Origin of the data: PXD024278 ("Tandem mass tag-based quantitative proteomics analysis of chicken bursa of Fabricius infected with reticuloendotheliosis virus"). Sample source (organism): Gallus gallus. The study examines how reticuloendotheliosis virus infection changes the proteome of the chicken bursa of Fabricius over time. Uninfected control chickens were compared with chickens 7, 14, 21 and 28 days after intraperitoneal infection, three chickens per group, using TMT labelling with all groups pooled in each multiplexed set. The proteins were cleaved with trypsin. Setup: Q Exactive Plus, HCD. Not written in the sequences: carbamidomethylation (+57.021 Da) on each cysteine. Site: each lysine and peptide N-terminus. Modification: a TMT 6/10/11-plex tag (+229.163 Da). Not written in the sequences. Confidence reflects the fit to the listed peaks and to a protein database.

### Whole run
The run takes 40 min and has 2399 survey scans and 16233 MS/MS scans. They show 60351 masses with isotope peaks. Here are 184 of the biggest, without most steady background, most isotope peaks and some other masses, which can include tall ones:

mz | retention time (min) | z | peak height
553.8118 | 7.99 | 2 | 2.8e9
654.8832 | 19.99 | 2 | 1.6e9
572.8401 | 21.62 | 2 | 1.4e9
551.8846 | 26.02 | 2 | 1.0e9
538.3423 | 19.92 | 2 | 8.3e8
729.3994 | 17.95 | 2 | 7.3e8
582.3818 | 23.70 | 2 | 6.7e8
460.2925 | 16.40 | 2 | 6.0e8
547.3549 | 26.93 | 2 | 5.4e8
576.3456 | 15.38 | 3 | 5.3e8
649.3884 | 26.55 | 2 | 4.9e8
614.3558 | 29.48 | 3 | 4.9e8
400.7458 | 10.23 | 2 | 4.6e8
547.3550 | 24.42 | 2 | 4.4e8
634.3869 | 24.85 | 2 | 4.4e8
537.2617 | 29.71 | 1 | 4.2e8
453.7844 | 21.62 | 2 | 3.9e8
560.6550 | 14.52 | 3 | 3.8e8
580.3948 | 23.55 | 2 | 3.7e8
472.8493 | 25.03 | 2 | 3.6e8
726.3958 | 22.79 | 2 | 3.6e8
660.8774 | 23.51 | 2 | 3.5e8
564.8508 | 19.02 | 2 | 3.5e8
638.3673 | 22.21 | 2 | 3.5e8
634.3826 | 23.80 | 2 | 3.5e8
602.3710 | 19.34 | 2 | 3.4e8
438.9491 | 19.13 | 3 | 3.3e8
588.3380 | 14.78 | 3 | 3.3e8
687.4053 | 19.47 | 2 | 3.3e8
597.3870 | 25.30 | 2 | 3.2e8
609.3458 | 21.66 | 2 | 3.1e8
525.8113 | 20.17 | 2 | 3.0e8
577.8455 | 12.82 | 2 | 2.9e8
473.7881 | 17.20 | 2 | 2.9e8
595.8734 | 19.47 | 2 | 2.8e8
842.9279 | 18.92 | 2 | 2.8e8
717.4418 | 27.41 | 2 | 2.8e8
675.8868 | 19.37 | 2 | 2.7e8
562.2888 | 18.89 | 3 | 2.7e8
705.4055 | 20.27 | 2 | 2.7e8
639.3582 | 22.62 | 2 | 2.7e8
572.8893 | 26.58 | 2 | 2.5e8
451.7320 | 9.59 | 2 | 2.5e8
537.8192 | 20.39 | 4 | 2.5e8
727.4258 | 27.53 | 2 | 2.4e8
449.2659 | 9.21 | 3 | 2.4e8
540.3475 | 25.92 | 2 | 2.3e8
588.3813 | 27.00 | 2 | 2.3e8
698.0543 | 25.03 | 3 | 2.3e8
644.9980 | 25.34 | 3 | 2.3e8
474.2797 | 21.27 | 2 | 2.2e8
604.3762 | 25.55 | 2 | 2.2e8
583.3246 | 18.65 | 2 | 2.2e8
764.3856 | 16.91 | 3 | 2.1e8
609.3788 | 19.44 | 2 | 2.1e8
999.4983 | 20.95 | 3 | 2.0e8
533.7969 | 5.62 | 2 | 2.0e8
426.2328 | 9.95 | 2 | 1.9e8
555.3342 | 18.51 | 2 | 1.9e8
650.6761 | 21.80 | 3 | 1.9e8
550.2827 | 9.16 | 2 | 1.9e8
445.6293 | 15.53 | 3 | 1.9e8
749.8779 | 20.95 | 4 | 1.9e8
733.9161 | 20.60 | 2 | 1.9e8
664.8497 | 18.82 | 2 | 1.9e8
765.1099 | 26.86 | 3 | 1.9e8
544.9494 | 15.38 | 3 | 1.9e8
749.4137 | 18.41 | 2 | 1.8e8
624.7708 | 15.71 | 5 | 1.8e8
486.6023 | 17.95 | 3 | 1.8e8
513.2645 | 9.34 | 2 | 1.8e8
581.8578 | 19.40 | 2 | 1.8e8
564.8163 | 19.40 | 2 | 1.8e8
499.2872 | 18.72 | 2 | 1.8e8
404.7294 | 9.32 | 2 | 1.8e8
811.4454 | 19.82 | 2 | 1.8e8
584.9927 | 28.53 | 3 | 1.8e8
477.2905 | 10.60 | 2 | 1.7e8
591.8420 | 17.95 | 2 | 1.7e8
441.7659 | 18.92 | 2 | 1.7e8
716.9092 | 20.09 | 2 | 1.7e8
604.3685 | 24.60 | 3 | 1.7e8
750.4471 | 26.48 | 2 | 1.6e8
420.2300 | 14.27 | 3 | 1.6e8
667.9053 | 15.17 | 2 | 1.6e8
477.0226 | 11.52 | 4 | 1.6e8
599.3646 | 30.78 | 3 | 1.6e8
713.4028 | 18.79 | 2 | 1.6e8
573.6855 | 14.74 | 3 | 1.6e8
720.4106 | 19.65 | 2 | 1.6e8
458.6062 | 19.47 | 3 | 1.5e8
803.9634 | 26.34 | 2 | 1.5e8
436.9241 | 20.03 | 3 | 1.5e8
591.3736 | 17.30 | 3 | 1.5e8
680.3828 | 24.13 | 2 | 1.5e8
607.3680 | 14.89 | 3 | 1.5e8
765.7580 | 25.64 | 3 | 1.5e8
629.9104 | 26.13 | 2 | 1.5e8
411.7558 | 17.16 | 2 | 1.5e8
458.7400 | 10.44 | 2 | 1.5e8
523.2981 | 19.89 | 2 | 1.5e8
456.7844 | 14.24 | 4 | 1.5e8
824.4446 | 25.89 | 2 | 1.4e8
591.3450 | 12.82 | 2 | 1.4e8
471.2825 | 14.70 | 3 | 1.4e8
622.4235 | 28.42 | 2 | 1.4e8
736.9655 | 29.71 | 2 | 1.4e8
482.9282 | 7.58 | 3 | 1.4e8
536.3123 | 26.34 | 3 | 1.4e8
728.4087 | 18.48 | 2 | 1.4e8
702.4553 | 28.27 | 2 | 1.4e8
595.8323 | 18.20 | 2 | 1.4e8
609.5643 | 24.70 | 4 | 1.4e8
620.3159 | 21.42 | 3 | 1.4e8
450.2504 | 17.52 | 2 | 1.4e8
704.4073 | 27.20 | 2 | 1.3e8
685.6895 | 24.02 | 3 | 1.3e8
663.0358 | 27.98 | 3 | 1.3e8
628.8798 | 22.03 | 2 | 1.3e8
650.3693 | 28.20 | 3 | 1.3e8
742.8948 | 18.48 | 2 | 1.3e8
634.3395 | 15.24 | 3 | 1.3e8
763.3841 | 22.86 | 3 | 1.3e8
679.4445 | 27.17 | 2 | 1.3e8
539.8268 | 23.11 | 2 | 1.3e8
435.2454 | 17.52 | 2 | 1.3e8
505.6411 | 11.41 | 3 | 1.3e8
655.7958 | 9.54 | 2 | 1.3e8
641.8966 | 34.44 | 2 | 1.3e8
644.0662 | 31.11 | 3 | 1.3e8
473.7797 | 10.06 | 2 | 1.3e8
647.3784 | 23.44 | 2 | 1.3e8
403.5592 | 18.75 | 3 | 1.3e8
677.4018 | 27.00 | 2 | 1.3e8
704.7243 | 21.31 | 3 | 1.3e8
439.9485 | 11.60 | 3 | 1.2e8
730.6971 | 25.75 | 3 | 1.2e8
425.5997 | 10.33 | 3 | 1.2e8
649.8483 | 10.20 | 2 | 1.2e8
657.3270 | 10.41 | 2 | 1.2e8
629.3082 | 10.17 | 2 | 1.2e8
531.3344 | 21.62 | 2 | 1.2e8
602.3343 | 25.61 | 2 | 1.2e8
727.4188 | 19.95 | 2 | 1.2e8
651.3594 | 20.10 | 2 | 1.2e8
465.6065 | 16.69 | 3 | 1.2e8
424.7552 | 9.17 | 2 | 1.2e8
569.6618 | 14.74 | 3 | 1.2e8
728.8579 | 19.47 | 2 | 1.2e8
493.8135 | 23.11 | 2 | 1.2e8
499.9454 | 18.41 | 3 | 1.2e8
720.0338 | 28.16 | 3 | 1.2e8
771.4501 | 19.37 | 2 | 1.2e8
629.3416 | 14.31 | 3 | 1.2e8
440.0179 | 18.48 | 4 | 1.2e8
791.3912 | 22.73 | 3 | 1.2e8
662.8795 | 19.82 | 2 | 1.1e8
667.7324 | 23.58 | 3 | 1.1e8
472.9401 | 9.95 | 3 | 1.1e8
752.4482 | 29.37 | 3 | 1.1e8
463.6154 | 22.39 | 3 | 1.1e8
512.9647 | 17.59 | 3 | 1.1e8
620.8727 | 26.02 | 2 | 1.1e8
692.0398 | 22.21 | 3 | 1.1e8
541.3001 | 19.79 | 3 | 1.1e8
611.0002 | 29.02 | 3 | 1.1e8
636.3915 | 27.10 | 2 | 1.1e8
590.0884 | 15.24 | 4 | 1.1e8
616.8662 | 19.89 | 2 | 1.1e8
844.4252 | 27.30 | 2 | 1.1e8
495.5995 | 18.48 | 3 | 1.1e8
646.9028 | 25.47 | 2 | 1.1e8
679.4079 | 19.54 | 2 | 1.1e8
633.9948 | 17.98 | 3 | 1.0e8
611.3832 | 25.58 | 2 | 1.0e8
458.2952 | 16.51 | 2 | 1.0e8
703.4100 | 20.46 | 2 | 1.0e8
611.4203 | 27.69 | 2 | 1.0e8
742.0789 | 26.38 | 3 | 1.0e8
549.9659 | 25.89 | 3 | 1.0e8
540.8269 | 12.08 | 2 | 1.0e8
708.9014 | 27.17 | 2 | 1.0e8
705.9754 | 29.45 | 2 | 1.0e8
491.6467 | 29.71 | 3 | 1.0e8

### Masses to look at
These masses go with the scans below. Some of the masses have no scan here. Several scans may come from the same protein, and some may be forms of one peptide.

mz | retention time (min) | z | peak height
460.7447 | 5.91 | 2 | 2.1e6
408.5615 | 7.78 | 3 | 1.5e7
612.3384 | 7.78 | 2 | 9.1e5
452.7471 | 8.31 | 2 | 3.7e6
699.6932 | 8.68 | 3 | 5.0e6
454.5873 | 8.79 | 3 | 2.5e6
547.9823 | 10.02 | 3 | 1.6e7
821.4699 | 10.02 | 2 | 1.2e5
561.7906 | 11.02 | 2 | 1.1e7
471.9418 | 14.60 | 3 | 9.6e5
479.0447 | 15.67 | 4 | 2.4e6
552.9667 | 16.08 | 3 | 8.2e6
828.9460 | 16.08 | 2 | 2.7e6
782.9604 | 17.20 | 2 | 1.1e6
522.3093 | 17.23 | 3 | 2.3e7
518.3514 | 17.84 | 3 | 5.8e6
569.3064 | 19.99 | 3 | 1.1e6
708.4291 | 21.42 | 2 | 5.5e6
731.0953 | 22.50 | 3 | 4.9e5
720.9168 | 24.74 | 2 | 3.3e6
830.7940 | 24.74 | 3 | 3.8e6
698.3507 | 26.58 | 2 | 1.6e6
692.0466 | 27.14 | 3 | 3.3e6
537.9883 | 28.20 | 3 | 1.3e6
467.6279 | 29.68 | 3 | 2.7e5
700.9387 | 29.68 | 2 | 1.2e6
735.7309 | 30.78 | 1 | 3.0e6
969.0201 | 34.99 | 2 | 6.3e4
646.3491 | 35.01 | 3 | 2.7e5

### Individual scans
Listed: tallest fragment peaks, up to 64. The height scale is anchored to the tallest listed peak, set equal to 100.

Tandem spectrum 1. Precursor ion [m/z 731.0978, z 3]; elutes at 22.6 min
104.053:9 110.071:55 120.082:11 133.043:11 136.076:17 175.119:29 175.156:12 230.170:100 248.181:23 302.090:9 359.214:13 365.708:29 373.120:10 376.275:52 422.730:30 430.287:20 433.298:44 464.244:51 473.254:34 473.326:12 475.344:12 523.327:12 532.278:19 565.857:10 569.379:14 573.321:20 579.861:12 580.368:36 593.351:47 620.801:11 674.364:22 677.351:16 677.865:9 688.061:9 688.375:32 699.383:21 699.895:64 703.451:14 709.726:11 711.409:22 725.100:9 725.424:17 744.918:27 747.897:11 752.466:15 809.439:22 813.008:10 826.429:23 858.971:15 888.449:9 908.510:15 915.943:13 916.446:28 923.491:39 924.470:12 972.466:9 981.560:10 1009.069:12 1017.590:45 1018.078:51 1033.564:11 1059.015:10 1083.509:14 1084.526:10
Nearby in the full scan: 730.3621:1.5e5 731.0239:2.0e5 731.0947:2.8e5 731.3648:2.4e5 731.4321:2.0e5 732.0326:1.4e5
Peptide call: EITDKITNDEVVK (0.99)
What each peak is: 376.275 [y1], 475.344 [y2], 703.451 [y4], 1033.564 [y7], 752.466 [y9^2+], 359.214 [b1], 688.375 [b4], 523.327 [b5^2+], 579.861 [b6^2+], 744.918 [b9^2+], 809.439 [b10^2+], 858.971 [b11^2+], 908.510 [b12^2+], 725.100 [prec-H2O^3+], 725.424 [prec-NH3^3+], 230.170 [intact tag]

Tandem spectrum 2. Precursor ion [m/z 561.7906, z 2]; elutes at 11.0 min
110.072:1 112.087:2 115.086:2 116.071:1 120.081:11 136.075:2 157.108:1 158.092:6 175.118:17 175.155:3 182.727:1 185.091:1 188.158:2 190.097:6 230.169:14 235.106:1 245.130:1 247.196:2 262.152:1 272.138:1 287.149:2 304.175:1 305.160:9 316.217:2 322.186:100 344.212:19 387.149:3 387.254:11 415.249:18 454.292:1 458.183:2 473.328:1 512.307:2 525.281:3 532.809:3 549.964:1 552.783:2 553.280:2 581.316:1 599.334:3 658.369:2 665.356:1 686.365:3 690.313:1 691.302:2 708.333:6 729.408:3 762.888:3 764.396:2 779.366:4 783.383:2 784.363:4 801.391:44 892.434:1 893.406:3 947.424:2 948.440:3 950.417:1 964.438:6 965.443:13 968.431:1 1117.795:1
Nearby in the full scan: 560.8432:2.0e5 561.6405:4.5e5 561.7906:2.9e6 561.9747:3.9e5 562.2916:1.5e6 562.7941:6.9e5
Peptide call: NAPSSDFR (0.99)
What each peak is: 175.118 [y1], 322.186 [y2], 708.333 [y6], 779.366 [y7], 344.212 [b1], 415.249 [b2], 512.307 [b3], 599.334 [b4], 686.365 [b5], 801.391 [b6], 157.108 [y1-H2O], 158.092 [y1-NH3], 304.175 [y2-H2O], 305.160 [y2-NH3], 690.313 [y6-H2O], 691.302 [y6-NH3], 783.383 [b6-H2O], 784.363 [b6-NH3], 316.217 [a1], 387.254 [a2], 658.369 [a5], 552.783 [prec-H2O^2+], 553.280 [prec-NH3^2+], 185.091 [internal PS], 387.149 [internal PSSD], 112.087 [imm(R-NH3)], 120.081 [imm(F)], 230.169 [intact tag]

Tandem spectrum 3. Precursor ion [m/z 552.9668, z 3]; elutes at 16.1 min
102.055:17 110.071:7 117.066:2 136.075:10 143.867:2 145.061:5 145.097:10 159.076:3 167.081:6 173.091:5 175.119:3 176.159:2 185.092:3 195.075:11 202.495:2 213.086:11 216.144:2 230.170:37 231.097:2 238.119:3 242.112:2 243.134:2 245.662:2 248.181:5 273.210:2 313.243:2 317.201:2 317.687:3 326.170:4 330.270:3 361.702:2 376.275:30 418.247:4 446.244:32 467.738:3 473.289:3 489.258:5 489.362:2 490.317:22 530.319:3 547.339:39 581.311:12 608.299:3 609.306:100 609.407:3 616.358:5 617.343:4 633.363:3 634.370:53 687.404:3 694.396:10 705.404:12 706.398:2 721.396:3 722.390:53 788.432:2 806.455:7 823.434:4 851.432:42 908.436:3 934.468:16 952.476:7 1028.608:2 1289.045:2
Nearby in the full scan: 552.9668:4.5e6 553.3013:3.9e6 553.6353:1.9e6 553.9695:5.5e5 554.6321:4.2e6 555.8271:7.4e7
Peptide call: SEYIETASGNK (0.99)
What each peak is: 376.275 [y1], 490.317 [y2], 245.662 [y2^2+], 547.339 [y3], 634.370 [y4], 317.687 [y4^2+], 705.404 [y5], 806.455 [y6], 317.201 [b1], 446.244 [b2], 609.306 [b3], 722.390 [b4], 851.432 [b5], 952.476 [b6], 473.289 [y2-NH3], 616.358 [y4-H2O], 617.343 [y4-NH3], 934.468 [b6-H2O], 418.247 [a2], 581.311 [a3], 694.396 [a4], 823.434 [a5], 117.066 [internal SG-CO], 145.061 [internal SG], 145.097 [internal TA-CO], 159.076 [internal AS], 173.091 [internal TA], 213.086 [internal ET-H2O], 231.097 [internal ET], 243.134 [internal IE], 102.055 [imm(E)], 136.075 [imm(Y)], 230.170 [intact tag]

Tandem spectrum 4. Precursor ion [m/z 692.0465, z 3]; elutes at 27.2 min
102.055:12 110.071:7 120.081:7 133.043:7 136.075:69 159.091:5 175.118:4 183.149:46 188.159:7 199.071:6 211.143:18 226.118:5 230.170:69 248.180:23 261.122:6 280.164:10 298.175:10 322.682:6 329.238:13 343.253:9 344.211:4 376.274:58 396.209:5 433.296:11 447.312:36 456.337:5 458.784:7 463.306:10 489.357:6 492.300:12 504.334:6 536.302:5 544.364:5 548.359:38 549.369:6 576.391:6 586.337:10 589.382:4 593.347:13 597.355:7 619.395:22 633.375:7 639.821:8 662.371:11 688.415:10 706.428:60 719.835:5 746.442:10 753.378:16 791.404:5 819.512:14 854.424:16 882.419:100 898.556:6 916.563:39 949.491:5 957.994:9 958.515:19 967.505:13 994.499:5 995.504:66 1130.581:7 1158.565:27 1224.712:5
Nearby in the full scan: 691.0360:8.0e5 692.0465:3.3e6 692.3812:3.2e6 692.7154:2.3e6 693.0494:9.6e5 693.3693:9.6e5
Peptide call: VYTCEIYPISATAK (0.99)
What each peak is: 376.274 [y1], 447.312 [y2], 548.359 [y3], 619.395 [y4], 706.428 [y5], 819.512 [y6], 916.563 [y7], 458.784 [y7^2+], 329.238 [b1], 492.300 [b2], 593.347 [b3], 753.378 [b4], 882.419 [b5], 995.504 [b6], 1158.565 [b7], 688.415 [y5-H2O], 898.556 [y7-H2O], 854.424 [a5], 967.505 [a6], 183.149 [internal PI-CO], 211.143 [internal PI], 261.122 [internal YP], 280.164 [internal PIS-H2O], 298.175 [internal PIS], 102.055 [imm(E)], 133.043 [imm(C(cam))], 136.075 [imm(Y)], 230.170 [intact tag]

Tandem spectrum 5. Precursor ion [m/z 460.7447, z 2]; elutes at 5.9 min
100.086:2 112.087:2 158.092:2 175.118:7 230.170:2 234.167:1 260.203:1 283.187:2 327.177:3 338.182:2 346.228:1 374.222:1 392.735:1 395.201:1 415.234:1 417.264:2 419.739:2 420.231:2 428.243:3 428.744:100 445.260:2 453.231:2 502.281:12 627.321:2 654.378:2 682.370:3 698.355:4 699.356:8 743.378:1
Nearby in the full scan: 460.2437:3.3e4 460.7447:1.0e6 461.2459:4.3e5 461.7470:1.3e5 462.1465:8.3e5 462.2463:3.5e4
Peptide call: GSAGPM[Oxidation]R (0.98)
What each peak is: 175.118 [y1], 374.222 [b2], 445.260 [b3], 502.281 [b4], 158.092 [y1-NH3], 682.370 [b6-CH4SO], 346.228 [a2], 417.264 [a3], 428.744 [prec-CH4SO^2+], 112.087 [imm(R-NH3)], 230.170 [intact tag]

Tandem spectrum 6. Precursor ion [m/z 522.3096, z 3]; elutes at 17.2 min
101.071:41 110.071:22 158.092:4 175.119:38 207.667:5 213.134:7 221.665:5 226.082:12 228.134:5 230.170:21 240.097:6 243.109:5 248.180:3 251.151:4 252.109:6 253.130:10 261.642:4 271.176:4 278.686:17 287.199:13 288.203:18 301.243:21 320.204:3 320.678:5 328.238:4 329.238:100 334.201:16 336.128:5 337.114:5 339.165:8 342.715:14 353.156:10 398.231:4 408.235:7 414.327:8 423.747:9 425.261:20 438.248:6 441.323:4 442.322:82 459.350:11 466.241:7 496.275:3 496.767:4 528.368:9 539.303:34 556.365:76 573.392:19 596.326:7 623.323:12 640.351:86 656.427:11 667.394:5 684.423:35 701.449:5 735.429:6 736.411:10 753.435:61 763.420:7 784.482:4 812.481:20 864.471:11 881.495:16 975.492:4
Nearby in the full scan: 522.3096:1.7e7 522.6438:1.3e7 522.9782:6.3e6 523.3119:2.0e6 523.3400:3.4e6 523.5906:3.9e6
Peptide call: VLNQQLTNHIR (0.99)
What each peak is: 175.119 [y1], 288.203 [y2], 425.261 [y3], 213.134 [y3^2+], 539.303 [y4], 640.351 [y5], 320.678 [y5^2+], 753.435 [y6], 881.495 [y7], 329.238 [b1], 442.322 [b2], 556.365 [b3], 684.423 [b4], 812.481 [b5], 158.092 [y1-NH3], 271.176 [y2-NH3], 408.235 [y3-NH3], 261.642 [y4-NH3^2+], 623.323 [y5-NH3], 735.429 [y6-H2O], 736.411 [y6-NH3], 864.471 [y7-NH3], 496.275 [y8-H2O^2+], 496.767 [y8-NH3^2+], 667.394 [b4-NH3], 301.243 [a1], 414.327 [a2], 528.368 [a3], 656.427 [a4], 784.482 [a5], 228.134 [internal LN], 243.109 [internal NQ], 251.151 [internal HI], 252.109 [internal NH], 353.156 [internal TNH], 466.241 [internal LTNH], 101.071 [imm(Q)], 110.071 [imm(H)], 230.170 [intact tag]

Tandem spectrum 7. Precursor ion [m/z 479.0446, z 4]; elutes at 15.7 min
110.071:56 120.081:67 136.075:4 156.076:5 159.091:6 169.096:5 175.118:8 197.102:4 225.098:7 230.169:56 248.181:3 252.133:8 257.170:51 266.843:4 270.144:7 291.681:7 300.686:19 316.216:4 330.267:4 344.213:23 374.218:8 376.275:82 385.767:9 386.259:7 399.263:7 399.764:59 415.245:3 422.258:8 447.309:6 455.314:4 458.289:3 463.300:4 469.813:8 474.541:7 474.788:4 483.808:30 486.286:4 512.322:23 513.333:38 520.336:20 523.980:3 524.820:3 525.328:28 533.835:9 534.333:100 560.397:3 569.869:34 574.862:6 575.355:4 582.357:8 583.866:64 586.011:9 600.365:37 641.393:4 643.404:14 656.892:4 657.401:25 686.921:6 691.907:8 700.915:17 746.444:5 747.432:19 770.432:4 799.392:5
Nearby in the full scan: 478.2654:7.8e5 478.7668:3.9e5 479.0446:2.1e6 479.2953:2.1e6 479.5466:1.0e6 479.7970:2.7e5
Peptide call: NPKPATVFSHK (0.99)
What each peak is: 376.275 [y1], 513.333 [y2], 257.170 [y2^2+], 600.365 [y3], 300.686 [y3^2+], 747.432 [y4], 374.218 [y4^2+], 344.213 [b1], 399.764 [b3^2+], 483.808 [b5^2+], 534.333 [b6^2+], 583.866 [b7^2+], 657.401 [b8^2+], 700.915 [b9^2+], 582.357 [y3-H2O], 291.681 [y3-H2O^2+], 415.245 [y5-NH3^2+], 525.328 [b6-H2O^2+], 574.862 [b7-H2O^2+], 575.355 [b7-NH3^2+], 691.907 [b9-H2O^2+], 316.216 [a1], 474.541 [prec-H2O^4+], 474.788 [prec-NH3^4+], 169.096 [internal PA], 197.102 [internal SH-CO], 225.098 [internal SH], 252.133 [internal PAT-H2O], 270.144 [internal PAT], 455.314 [internal PK], 110.071 [imm(H)], 120.081 [imm(F)], 230.169 [intact tag]

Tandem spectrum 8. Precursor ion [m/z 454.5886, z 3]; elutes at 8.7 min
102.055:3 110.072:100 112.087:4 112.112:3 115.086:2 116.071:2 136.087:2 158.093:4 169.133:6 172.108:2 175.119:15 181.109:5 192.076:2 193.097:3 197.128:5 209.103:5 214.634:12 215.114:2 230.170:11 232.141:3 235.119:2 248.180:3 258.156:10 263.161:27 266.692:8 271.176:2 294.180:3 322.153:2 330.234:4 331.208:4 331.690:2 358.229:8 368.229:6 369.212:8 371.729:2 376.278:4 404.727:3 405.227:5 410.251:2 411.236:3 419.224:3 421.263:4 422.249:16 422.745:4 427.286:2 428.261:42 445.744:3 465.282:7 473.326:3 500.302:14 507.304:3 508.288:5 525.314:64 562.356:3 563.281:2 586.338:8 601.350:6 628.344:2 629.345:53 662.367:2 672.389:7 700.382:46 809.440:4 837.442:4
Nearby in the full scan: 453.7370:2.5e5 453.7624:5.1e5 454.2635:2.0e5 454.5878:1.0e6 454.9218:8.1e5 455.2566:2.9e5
Peptide call: QAAEAHPPVGR (0.99)
What each peak is: 175.119 [y1], 232.141 [y2], 331.208 [y3], 428.261 [y4], 214.634 [y4^2+], 525.314 [y5], 263.161 [y5^2+], 662.367 [y6], 331.690 [y6^2+], 358.229 [b1], 500.302 [b3], 629.345 [b4], 700.382 [b5], 837.442 [b6], 419.224 [b6^2+], 158.093 [y1-NH3], 215.114 [y2-NH3], 410.251 [y4-H2O], 411.236 [y4-NH3], 508.288 [y5-NH3], 330.234 [a1], 601.350 [a4], 672.389 [a5], 169.133 [internal PV-CO], 181.109 [internal AH-CO], 197.128 [internal PV], 209.103 [internal AH], 235.119 [internal HP], 294.180 [internal PPV], 102.055 [imm(E)], 110.072 [imm(H)], 112.087 [imm(R-NH3)], 230.170 [intact tag]

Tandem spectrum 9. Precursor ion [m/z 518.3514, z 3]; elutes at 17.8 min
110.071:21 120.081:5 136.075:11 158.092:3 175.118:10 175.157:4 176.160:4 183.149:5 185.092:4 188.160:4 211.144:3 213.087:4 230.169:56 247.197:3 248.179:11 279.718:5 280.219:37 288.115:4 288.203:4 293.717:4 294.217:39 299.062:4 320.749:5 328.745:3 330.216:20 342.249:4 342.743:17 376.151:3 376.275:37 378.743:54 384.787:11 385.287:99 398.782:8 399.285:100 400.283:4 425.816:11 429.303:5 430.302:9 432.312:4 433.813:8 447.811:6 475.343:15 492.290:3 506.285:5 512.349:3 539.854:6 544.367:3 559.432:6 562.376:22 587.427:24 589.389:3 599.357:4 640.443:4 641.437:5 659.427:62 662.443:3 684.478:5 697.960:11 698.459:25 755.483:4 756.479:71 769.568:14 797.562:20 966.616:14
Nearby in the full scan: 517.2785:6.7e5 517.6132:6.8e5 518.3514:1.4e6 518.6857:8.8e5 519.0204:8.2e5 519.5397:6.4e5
Peptide call: KPLPPSVK (0.99)
What each peak is: 376.275 [y1], 475.343 [y2], 562.376 [y3], 659.427 [y4], 330.216 [y4^2+], 756.479 [y5], 378.743 [y5^2+], 966.616 [y7], 587.427 [b1], 294.217 [b1^2+], 684.478 [b2], 342.743 [b2^2+], 797.562 [b3], 399.285 [b3^2+], 447.811 [b4^2+], 539.854 [b6^2+], 589.389 [b7^2+], 544.367 [y3-H2O], 559.432 [a1], 769.568 [a3], 512.349 [prec-H2O^3+], 183.149 [internal PL-CO], 185.092 [internal PS], 211.144 [internal PL], 230.169 [intact tag]

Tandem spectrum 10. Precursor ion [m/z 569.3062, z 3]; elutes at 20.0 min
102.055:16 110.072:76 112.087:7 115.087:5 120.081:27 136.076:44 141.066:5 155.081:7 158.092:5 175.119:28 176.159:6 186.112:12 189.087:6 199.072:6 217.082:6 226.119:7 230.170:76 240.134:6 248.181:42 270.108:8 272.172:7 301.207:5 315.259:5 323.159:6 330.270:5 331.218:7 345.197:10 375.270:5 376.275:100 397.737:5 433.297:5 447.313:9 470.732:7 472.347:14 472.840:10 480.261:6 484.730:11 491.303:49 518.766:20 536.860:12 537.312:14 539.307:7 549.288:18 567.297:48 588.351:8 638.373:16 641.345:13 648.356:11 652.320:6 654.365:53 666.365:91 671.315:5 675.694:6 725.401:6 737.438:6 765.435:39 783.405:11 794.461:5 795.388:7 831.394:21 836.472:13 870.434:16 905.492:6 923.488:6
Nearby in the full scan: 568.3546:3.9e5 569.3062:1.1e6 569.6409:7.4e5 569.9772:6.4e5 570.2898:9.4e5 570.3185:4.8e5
Peptide call: SYSVVASEYDK (0.99)
What each peak is: 376.275 [y1], 491.303 [y2], 654.365 [y3], 783.405 [y4], 870.434 [y5], 480.261 [b2], 567.297 [b3], 666.365 [b4], 765.435 [b5], 836.472 [b6], 923.488 [b7], 549.288 [b3-H2O], 648.356 [b4-H2O], 905.492 [b7-H2O], 539.307 [a3], 638.373 [a4], 737.438 [a5], 189.087 [internal SE-CO], 199.072 [internal SE-H2O], 217.082 [internal SE], 102.055 [imm(E)], 136.076 [imm(Y)], 230.170 [intact tag]

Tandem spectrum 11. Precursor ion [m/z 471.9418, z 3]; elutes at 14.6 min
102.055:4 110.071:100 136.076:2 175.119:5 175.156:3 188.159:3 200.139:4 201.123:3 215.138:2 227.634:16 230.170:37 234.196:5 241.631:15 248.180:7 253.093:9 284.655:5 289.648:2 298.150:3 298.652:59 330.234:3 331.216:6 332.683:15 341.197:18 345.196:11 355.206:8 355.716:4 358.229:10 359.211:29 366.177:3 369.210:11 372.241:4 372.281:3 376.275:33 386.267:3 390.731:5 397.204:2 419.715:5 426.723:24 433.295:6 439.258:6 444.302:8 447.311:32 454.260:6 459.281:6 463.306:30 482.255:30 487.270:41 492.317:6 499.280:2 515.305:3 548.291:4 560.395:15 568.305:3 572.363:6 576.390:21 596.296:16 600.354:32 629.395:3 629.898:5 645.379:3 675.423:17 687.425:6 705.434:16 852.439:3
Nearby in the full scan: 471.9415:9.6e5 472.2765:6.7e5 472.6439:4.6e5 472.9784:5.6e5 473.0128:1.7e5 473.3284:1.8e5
Peptide call: DHNIELSK (0.99)
What each peak is: 376.275 [y1], 463.306 [y2], 576.390 [y3], 705.434 [y4], 345.196 [b1], 482.255 [b2], 241.631 [b2^2+], 596.296 [b3], 298.652 [b3^2+], 419.715 [b5^2+], 687.425 [y4-H2O], 289.648 [b3-H2O^2+], 454.260 [a2], 568.305 [a3], 201.123 [internal LS], 102.055 [imm(E)], 110.071 [imm(H)], 230.170 [intact tag]
Looks chimeric with: QELHDIAK, charge 3, m/z 471.28; its peaks: 447.311 [y2], 487.270 [b2], 560.395 [y3], 600.354 [b3], 675.423 [y4], 852.439 [b5]

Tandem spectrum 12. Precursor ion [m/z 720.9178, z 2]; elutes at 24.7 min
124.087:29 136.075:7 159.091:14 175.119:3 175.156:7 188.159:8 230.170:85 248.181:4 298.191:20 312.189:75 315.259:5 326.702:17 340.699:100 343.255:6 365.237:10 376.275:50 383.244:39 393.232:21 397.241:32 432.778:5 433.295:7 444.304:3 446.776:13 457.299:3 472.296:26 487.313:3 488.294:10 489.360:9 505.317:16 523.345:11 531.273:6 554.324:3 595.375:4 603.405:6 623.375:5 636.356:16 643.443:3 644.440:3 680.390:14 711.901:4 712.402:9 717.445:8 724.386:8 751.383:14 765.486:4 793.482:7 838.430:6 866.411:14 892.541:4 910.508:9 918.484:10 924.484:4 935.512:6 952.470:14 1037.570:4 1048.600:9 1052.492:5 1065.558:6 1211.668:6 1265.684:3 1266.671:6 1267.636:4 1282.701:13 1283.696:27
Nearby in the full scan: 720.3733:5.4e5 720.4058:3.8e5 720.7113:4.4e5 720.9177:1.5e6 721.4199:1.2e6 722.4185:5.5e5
Peptide call: no confident match

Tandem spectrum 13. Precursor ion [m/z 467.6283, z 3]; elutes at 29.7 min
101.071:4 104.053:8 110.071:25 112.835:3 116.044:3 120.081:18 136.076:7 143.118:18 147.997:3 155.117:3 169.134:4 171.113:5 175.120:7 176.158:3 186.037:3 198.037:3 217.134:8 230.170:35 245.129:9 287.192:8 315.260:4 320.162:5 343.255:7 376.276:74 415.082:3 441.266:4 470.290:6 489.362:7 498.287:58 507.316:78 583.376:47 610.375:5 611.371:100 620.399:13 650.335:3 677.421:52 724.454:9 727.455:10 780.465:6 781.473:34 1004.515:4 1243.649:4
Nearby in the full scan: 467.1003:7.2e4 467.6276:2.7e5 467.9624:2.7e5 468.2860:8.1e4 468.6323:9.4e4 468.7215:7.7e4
Peptide call: GPGGLIGLMK (0.99)
What each peak is: 376.276 [y1], 507.316 [y2], 620.399 [y3], 677.421 [y4], 287.192 [b1], 441.266 [b3], 498.287 [b4], 611.371 [b5], 724.454 [b6], 781.473 [b7], 470.290 [a4], 583.376 [a5], 143.118 [internal GL-CO], 171.113 [internal GL], 104.053 [imm(M)], 230.170 [intact tag]

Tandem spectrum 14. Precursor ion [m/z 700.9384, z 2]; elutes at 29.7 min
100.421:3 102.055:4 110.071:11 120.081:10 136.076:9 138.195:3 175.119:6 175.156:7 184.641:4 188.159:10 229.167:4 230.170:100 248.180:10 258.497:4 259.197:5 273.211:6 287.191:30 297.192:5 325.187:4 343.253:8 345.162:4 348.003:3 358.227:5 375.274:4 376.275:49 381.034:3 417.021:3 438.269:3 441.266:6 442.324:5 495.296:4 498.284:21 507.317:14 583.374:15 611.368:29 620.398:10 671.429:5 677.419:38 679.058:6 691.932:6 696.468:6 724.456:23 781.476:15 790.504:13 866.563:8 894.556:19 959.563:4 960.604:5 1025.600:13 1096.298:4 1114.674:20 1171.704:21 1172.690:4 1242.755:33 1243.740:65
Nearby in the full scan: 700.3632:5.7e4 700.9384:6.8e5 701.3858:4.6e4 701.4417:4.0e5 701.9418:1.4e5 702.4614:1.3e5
The same neutral mass as scan 13, in a different charge state and at about the same time. The peaks in common include that scan's b4, b5, b6, b7, y1, y2, y3 and y4.
Peptide call: GPGGLIGLMK (0.99)
What each peak is: 376.275 [y1], 507.317 [y2], 620.398 [y3], 677.419 [y4], 790.504 [y5], 960.604 [y7], 1114.674 [y9], 287.191 [b1], 441.266 [b3], 498.284 [b4], 611.368 [b5], 724.456 [b6], 781.476 [b7], 894.556 [b8], 1025.600 [b9], 259.197 [a1], 583.374 [a5], 866.563 [a8], 691.932 [prec-H2O^2+], 325.187 [internal PGGL], 438.269 [internal PGGLI], 230.170 [intact tag]

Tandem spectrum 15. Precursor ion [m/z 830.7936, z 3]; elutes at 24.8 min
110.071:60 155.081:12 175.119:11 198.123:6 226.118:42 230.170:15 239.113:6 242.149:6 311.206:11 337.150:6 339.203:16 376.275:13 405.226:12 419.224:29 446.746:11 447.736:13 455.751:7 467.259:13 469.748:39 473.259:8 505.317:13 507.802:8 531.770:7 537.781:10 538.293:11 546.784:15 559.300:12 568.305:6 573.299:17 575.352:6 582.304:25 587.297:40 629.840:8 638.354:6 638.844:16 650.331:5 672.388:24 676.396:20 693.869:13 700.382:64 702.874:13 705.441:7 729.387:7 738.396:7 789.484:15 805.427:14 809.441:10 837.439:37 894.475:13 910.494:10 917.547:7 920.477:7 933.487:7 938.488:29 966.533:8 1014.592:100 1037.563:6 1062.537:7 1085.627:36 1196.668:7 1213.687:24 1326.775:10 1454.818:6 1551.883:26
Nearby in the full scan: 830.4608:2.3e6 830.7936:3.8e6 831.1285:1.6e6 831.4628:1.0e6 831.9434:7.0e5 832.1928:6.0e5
Peptide call: NENIHTPGALQAPQLTSTVLR at M+1 (0.99)
What each peak is: 175.119 [y1], 575.352 [y5], 676.396 [y6], 789.484 [y7], 917.547 [y8], 1014.592 [y9], 507.802 [y9^2+], 1085.627 [y10], 1213.687 [y11], 1326.775 [y12], 1454.818 [y14], 1551.883 [y15], 473.259 [b2], 587.297 [b3], 700.382 [b4], 837.439 [b5], 419.224 [b5^2+], 938.488 [b6], 469.748 [b6^2+], 546.784 [b8^2+], 582.304 [b9^2+], 638.844 [b10^2+], 702.874 [b11^2+], 738.396 [b12^2+], 1196.668 [y11-NH3], 920.477 [b6-H2O], 537.781 [b8-H2O^2+], 573.299 [b9-H2O^2+], 629.840 [b10-H2O^2+], 693.869 [b11-H2O^2+], 729.387 [b12-H2O^2+], 559.300 [a3], 672.388 [a4], 809.441 [a5], 910.494 [a6], 155.081 [internal PG], 198.123 [internal PQ-CO], 226.118 [internal PQ], 239.113 [internal HT], 242.149 [internal LQ], 339.203 [internal PQL], 467.259 [internal PGALQ], 110.071 [imm(H)], 230.170 [intact tag]

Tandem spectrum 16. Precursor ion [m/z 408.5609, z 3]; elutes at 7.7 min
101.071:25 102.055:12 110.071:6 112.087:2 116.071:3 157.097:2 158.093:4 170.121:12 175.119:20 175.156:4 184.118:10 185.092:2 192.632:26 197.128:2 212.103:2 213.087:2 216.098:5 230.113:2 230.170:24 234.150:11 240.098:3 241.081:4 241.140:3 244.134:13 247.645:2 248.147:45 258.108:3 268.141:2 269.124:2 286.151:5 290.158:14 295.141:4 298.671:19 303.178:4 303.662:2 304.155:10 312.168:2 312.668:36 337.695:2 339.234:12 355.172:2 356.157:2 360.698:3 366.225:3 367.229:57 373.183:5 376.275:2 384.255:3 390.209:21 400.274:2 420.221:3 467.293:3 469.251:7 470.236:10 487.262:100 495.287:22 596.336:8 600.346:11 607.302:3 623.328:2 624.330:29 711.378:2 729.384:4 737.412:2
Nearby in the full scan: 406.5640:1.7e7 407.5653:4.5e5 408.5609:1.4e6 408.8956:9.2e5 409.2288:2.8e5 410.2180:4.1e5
Peptide call: HQELPSQR (0.99)
What each peak is: 175.119 [y1], 303.178 [y2], 390.209 [y3], 487.262 [y4], 244.134 [y4^2+], 600.346 [y5], 729.384 [y6], 367.229 [b1], 184.118 [b1^2+], 495.287 [b2], 248.147 [b2^2+], 624.330 [b3], 312.668 [b3^2+], 737.412 [b4], 158.093 [y1-NH3], 286.151 [y2-NH3], 373.183 [y3-NH3], 469.251 [y4-H2O], 470.236 [y4-NH3], 711.378 [y6-H2O], 420.221 [y7-H2O^2+], 607.302 [b3-NH3], 303.662 [b3-H2O^2+], 304.155 [b3-NH3^2+], 360.698 [b4-NH3^2+], 339.234 [a1], 467.293 [a2], 596.336 [a3], 157.097 [internal PS-CO], 185.092 [internal PS], 216.098 [internal SQ], 230.113 [internal QE-CO], 240.098 [internal QE-H2O], 258.108 [internal QE], 101.071 [imm(Q)], 102.055 [imm(E)], 110.071 [imm(H)], 112.087 [imm(R-NH3)], 230.170 [intact tag]

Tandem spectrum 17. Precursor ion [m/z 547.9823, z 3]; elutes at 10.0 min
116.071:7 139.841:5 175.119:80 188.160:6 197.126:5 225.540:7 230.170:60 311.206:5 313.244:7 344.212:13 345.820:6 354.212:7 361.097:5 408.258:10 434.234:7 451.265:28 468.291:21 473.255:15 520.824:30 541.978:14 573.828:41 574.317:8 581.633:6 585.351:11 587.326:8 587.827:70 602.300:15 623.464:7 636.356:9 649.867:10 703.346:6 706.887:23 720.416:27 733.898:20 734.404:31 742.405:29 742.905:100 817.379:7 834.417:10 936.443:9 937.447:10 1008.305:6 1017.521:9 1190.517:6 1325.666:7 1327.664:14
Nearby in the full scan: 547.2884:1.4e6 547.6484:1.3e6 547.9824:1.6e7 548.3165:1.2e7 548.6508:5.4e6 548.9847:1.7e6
Peptide call: NEETNKPPVR (0.99)
What each peak is: 175.119 [y1], 468.291 [y4], 520.824 [y7^2+], 585.351 [y8^2+], 649.867 [y9^2+], 344.212 [b1], 473.255 [b2], 602.300 [b3], 703.346 [b4], 817.379 [b5], 587.827 [b6^2+], 636.356 [b7^2+], 734.404 [b9^2+], 354.212 [y3-NH3], 451.265 [y4-NH3], 541.978 [prec-H2O^3+], 230.170 [intact tag]

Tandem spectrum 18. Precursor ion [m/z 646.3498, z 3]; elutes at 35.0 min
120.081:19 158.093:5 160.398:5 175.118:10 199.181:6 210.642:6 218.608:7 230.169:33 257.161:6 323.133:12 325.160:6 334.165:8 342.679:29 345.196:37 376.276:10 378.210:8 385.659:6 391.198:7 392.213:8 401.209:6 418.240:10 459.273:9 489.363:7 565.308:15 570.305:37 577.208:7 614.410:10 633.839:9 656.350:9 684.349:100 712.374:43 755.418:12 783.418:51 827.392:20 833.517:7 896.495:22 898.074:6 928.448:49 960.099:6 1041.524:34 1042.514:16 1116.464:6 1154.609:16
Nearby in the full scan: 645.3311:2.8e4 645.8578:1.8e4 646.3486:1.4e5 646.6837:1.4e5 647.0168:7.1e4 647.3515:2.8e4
Peptide call: DPQNVLITDFFGSVR (0.99)
What each peak is: 175.118 [y1], 418.240 [y4], 565.308 [y5], 712.374 [y6], 827.392 [y7], 928.448 [y8], 1041.524 [y9], 1154.609 [y10], 345.196 [b1], 570.305 [b3], 684.349 [b4], 783.418 [b5], 896.495 [b6], 158.093 [y1-NH3], 257.161 [y2-NH3], 401.209 [y4-NH3], 656.350 [a4], 755.418 [a5], 391.198 [internal FGSV], 120.081 [imm(F)], 230.169 [intact tag]

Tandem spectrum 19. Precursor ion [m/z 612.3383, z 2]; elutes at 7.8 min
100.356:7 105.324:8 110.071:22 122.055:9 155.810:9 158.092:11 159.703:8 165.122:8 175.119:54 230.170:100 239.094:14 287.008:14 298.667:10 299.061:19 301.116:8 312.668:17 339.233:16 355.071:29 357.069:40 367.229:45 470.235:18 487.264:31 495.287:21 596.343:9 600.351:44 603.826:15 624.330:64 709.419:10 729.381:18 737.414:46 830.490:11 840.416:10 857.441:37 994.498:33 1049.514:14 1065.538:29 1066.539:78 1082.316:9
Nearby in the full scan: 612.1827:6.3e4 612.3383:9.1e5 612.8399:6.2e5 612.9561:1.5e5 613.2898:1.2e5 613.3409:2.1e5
Same neutral mass as scan 16, at another charge and at about the same time. Shared peaks include that scan's b1, b2, b3, b4, y1, y4 and y5.
Peptide call: HQELPSQR (0.98)
What each peak is: 175.119 [y1], 487.264 [y4], 600.351 [y5], 857.441 [y7], 367.229 [b1], 495.287 [b2], 624.330 [b3], 737.414 [b4], 158.092 [y1-NH3], 470.235 [y4-NH3], 840.416 [y7-NH3], 339.233 [a1], 709.419 [a4], 603.826 [prec-NH3^2+], 110.071 [imm(H)], 230.170 [intact tag]

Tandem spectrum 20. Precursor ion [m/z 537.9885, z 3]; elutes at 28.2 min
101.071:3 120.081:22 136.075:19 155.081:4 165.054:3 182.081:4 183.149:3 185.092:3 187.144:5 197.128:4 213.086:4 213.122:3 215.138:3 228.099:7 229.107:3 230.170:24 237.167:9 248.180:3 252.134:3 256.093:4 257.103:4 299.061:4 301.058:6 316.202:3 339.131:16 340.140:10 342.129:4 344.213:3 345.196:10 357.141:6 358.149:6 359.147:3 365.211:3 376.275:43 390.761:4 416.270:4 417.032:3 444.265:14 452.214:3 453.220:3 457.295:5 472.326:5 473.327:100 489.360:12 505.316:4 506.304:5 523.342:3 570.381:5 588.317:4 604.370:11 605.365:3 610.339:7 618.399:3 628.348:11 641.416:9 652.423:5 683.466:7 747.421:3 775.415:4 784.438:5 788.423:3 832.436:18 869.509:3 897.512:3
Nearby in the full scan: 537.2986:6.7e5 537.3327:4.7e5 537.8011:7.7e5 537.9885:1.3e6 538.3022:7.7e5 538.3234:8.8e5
Peptide call: DVPSFGPPIPK (0.99)
What each peak is: 376.275 [y1], 473.327 [y2], 237.167 [y2^2+], 683.466 [y4], 390.761 [y5^2+], 345.196 [b1], 444.265 [b2], 628.348 [b4], 775.415 [b5], 832.436 [b6], 610.339 [b4-H2O], 416.270 [a2], 747.421 [a5], 155.081 [internal GP], 185.092 [internal PS], 197.128 [internal VP], 252.134 [internal GPP], 120.081 [imm(F)], 230.170 [intact tag]

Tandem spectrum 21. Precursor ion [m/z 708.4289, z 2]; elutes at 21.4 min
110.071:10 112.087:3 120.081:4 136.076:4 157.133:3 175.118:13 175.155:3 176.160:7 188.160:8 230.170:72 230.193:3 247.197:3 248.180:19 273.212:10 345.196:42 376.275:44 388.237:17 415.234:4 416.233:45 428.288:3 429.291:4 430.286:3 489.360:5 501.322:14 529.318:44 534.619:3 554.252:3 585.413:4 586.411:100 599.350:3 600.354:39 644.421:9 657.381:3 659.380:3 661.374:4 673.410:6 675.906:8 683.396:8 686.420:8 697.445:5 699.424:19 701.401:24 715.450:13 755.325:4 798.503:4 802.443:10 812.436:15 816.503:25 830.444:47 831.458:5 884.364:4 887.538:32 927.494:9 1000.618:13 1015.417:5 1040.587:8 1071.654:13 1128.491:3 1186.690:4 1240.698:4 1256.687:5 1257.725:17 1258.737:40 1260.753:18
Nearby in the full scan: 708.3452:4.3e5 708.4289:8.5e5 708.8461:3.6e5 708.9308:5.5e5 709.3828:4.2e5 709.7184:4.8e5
Peptide call: DALATEPLK (0.99)
What each peak is: 376.275 [y1], 489.360 [y2], 586.411 [y3], 715.450 [y4], 816.503 [y5], 887.538 [y6], 1000.618 [y7], 1071.654 [y8], 345.196 [b1], 416.233 [b2], 529.318 [b3], 600.354 [b4], 701.401 [b5], 830.444 [b6], 927.494 [b7], 1040.587 [b8], 697.445 [y4-H2O], 683.396 [b5-H2O], 812.436 [b6-H2O], 388.237 [a2], 501.322 [a3], 673.410 [a5], 699.424 [prec-H2O^2+], 230.170 [intact tag]

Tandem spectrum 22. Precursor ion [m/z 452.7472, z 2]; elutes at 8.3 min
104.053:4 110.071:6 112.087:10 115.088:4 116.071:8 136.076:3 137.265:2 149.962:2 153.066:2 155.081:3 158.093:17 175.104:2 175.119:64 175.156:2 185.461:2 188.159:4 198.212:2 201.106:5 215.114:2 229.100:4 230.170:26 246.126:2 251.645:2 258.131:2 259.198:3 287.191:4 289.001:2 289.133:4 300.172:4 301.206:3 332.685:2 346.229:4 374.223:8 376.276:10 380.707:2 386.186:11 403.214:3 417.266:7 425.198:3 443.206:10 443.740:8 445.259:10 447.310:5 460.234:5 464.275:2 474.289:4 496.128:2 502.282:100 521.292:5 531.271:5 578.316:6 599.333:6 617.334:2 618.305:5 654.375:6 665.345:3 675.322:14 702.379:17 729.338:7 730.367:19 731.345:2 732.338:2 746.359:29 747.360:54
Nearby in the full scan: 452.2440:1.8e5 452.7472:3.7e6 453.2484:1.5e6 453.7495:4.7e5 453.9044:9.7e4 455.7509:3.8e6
Against scan 5, this peptide measures about 16.00 Da lighter. Shared peaks include that scan's b2, b3, b4 and y1.
Peptide call: GSAGPMR (0.99)
What each peak is: 175.119 [y1], 403.214 [y3], 460.234 [y4], 531.271 [y5], 618.305 [y6], 287.191 [b1], 374.223 [b2], 445.259 [b3], 502.282 [b4], 599.333 [b5], 730.367 [b6], 158.093 [y1-NH3], 289.133 [y2-NH3], 386.186 [y3-NH3], 443.206 [y4-NH3], 259.198 [a1], 346.229 [a2], 417.266 [a3], 474.289 [a4], 702.379 [a6], 443.740 [prec-H2O^2+], 155.081 [internal GP], 201.106 [internal PM-CO], 229.100 [internal PM], 104.053 [imm(M)], 112.087 [imm(R-NH3)], 230.170 [intact tag]

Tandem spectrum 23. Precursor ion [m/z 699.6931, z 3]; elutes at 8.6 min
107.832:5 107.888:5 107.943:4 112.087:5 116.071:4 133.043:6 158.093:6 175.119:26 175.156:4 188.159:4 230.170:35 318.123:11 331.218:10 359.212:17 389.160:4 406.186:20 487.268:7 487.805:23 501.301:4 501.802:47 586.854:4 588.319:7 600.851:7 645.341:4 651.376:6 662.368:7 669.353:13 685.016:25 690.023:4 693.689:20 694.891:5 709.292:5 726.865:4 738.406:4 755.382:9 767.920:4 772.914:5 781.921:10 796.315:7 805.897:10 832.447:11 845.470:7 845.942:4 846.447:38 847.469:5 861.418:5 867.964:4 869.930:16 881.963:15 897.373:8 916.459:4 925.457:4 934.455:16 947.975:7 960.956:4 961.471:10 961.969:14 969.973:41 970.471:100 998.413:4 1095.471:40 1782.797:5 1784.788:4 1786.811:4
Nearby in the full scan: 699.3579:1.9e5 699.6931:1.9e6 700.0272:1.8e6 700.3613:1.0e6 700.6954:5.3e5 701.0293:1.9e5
Peptide call: EQTGKPTTSSSEACR (0.99)
What each peak is: 175.119 [y1], 406.186 [y3], 709.292 [y6], 796.315 [y7], 897.373 [y8], 998.413 [y9], 1095.471 [y10], 726.865 [y11^2+], 755.382 [y12^2+], 805.897 [y13^2+], 869.930 [y14^2+], 359.212 [b1], 487.268 [b2], 588.319 [b3], 645.341 [b4], 501.802 [b5^2+], 600.851 [b7^2+], 651.376 [b8^2+], 694.891 [b9^2+], 738.406 [b10^2+], 781.921 [b11^2+], 846.447 [b12^2+], 881.963 [b13^2+], 961.969 [b14^2+], 158.093 [y1-NH3], 318.123 [y2-NH3], 389.160 [y3-NH3], 861.418 [y14-NH3^2+], 772.914 [b11-H2O^2+], 331.218 [a1], 693.689 [prec-H2O^3+], 112.087 [imm(R-NH3)], 133.043 [imm(C(cam))], 230.170 [intact tag]

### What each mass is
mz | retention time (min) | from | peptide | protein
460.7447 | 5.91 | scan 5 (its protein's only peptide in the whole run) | GSAGPM[Oxidation]R | RBM23 (rests on one peptide)
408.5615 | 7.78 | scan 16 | HQELPSQR | RBM6
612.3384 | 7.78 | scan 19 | HQELPSQR | RBM6
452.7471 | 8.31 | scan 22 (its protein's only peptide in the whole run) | GSAGPMR | RBM23 (rests on one peptide)
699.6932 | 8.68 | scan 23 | EQTGKPTTSSSEACR | MYCBP2
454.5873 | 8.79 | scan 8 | QAAEAHPPVGR | STAG1
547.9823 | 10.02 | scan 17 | NEETNKPPVR | PDS5A
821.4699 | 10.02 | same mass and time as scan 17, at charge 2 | NEETNKPPVR | PDS5A
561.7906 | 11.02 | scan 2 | NAPSSDFR | RBM6
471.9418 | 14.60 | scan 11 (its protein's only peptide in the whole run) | DHNIELSK | NDST1 (rests on one peptide)
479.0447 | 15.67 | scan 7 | NPKPATVFSHK | PIGK
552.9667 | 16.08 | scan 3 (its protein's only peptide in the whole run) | SEYIETASGNK | DCTN5 (rests on one peptide)
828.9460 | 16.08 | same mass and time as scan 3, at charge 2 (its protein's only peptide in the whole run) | SEYIETASGNK | DCTN5 (rests on one peptide)
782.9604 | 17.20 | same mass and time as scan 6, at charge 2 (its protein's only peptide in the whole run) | VLNQQLTNHIR | DNM1 (rests on one peptide)
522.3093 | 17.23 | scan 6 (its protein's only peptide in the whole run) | VLNQQLTNHIR | DNM1 (rests on one peptide)
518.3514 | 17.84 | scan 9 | KPLPPSVK | RBM6
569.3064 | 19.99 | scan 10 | SYSVVASEYDK | MYCBP2
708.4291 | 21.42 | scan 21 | DALATEPLK | PIGK
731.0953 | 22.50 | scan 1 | EITDKITNDEVVK | a variant or close relative of PDS5A
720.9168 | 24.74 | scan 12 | unknown | -
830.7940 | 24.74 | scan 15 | NENIHTPGALQAPQLTSTVLR at M+1 | STAG1
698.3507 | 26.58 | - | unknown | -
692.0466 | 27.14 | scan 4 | VYTCEIYPISATAK | MYCBP2
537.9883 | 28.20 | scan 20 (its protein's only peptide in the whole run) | DVPSFGPPIPK | SIPA1L1 (rests on one peptide)
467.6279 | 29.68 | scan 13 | GPGGLIGLMK | CBL
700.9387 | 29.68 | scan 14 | GPGGLIGLMK | CBL
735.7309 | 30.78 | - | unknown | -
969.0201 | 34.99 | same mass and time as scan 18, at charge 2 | DPQNVLITDFFGSVR | PIGK
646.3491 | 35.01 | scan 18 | DPQNVLITDFFGSVR | PIGK

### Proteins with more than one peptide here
- Scans 1 and 17: 2 peptides of Sister chromatid cohesion protein PDS5 homolog A (PDS5A, Q5F3V3) or of its close relatives.
- Scans 2, 9, 16 and 19: 3 peptides of RNA binding motif protein 6 (RBM6, A0A1D5PAD2). These scans cover residues 250-257, 672-679 and 912-919 of its 1180 residues.
- Scans 4, 10 and 23: 3 peptides of E3 ubiquitin-protein ligase MYCBP2 (MYCBP2, A0A8V0X3S6). These scans cover residues 1466-1479, 3524-3534 and 4391-4405 of its 4726 residues.
- Scans 7, 18 and 21: 3 peptides of GPI-anchor transamidase (PIGK, Q5F451). These scans cover residues 97-107, 295-309 and 334-342 of its 393 residues.
- Scans 8 and 15: 2 peptides of Cohesin subunit SA (STAG1, A0A8V0ZQ05). These scans cover residues 535-545 and 1102-1122 of its 1271 residues.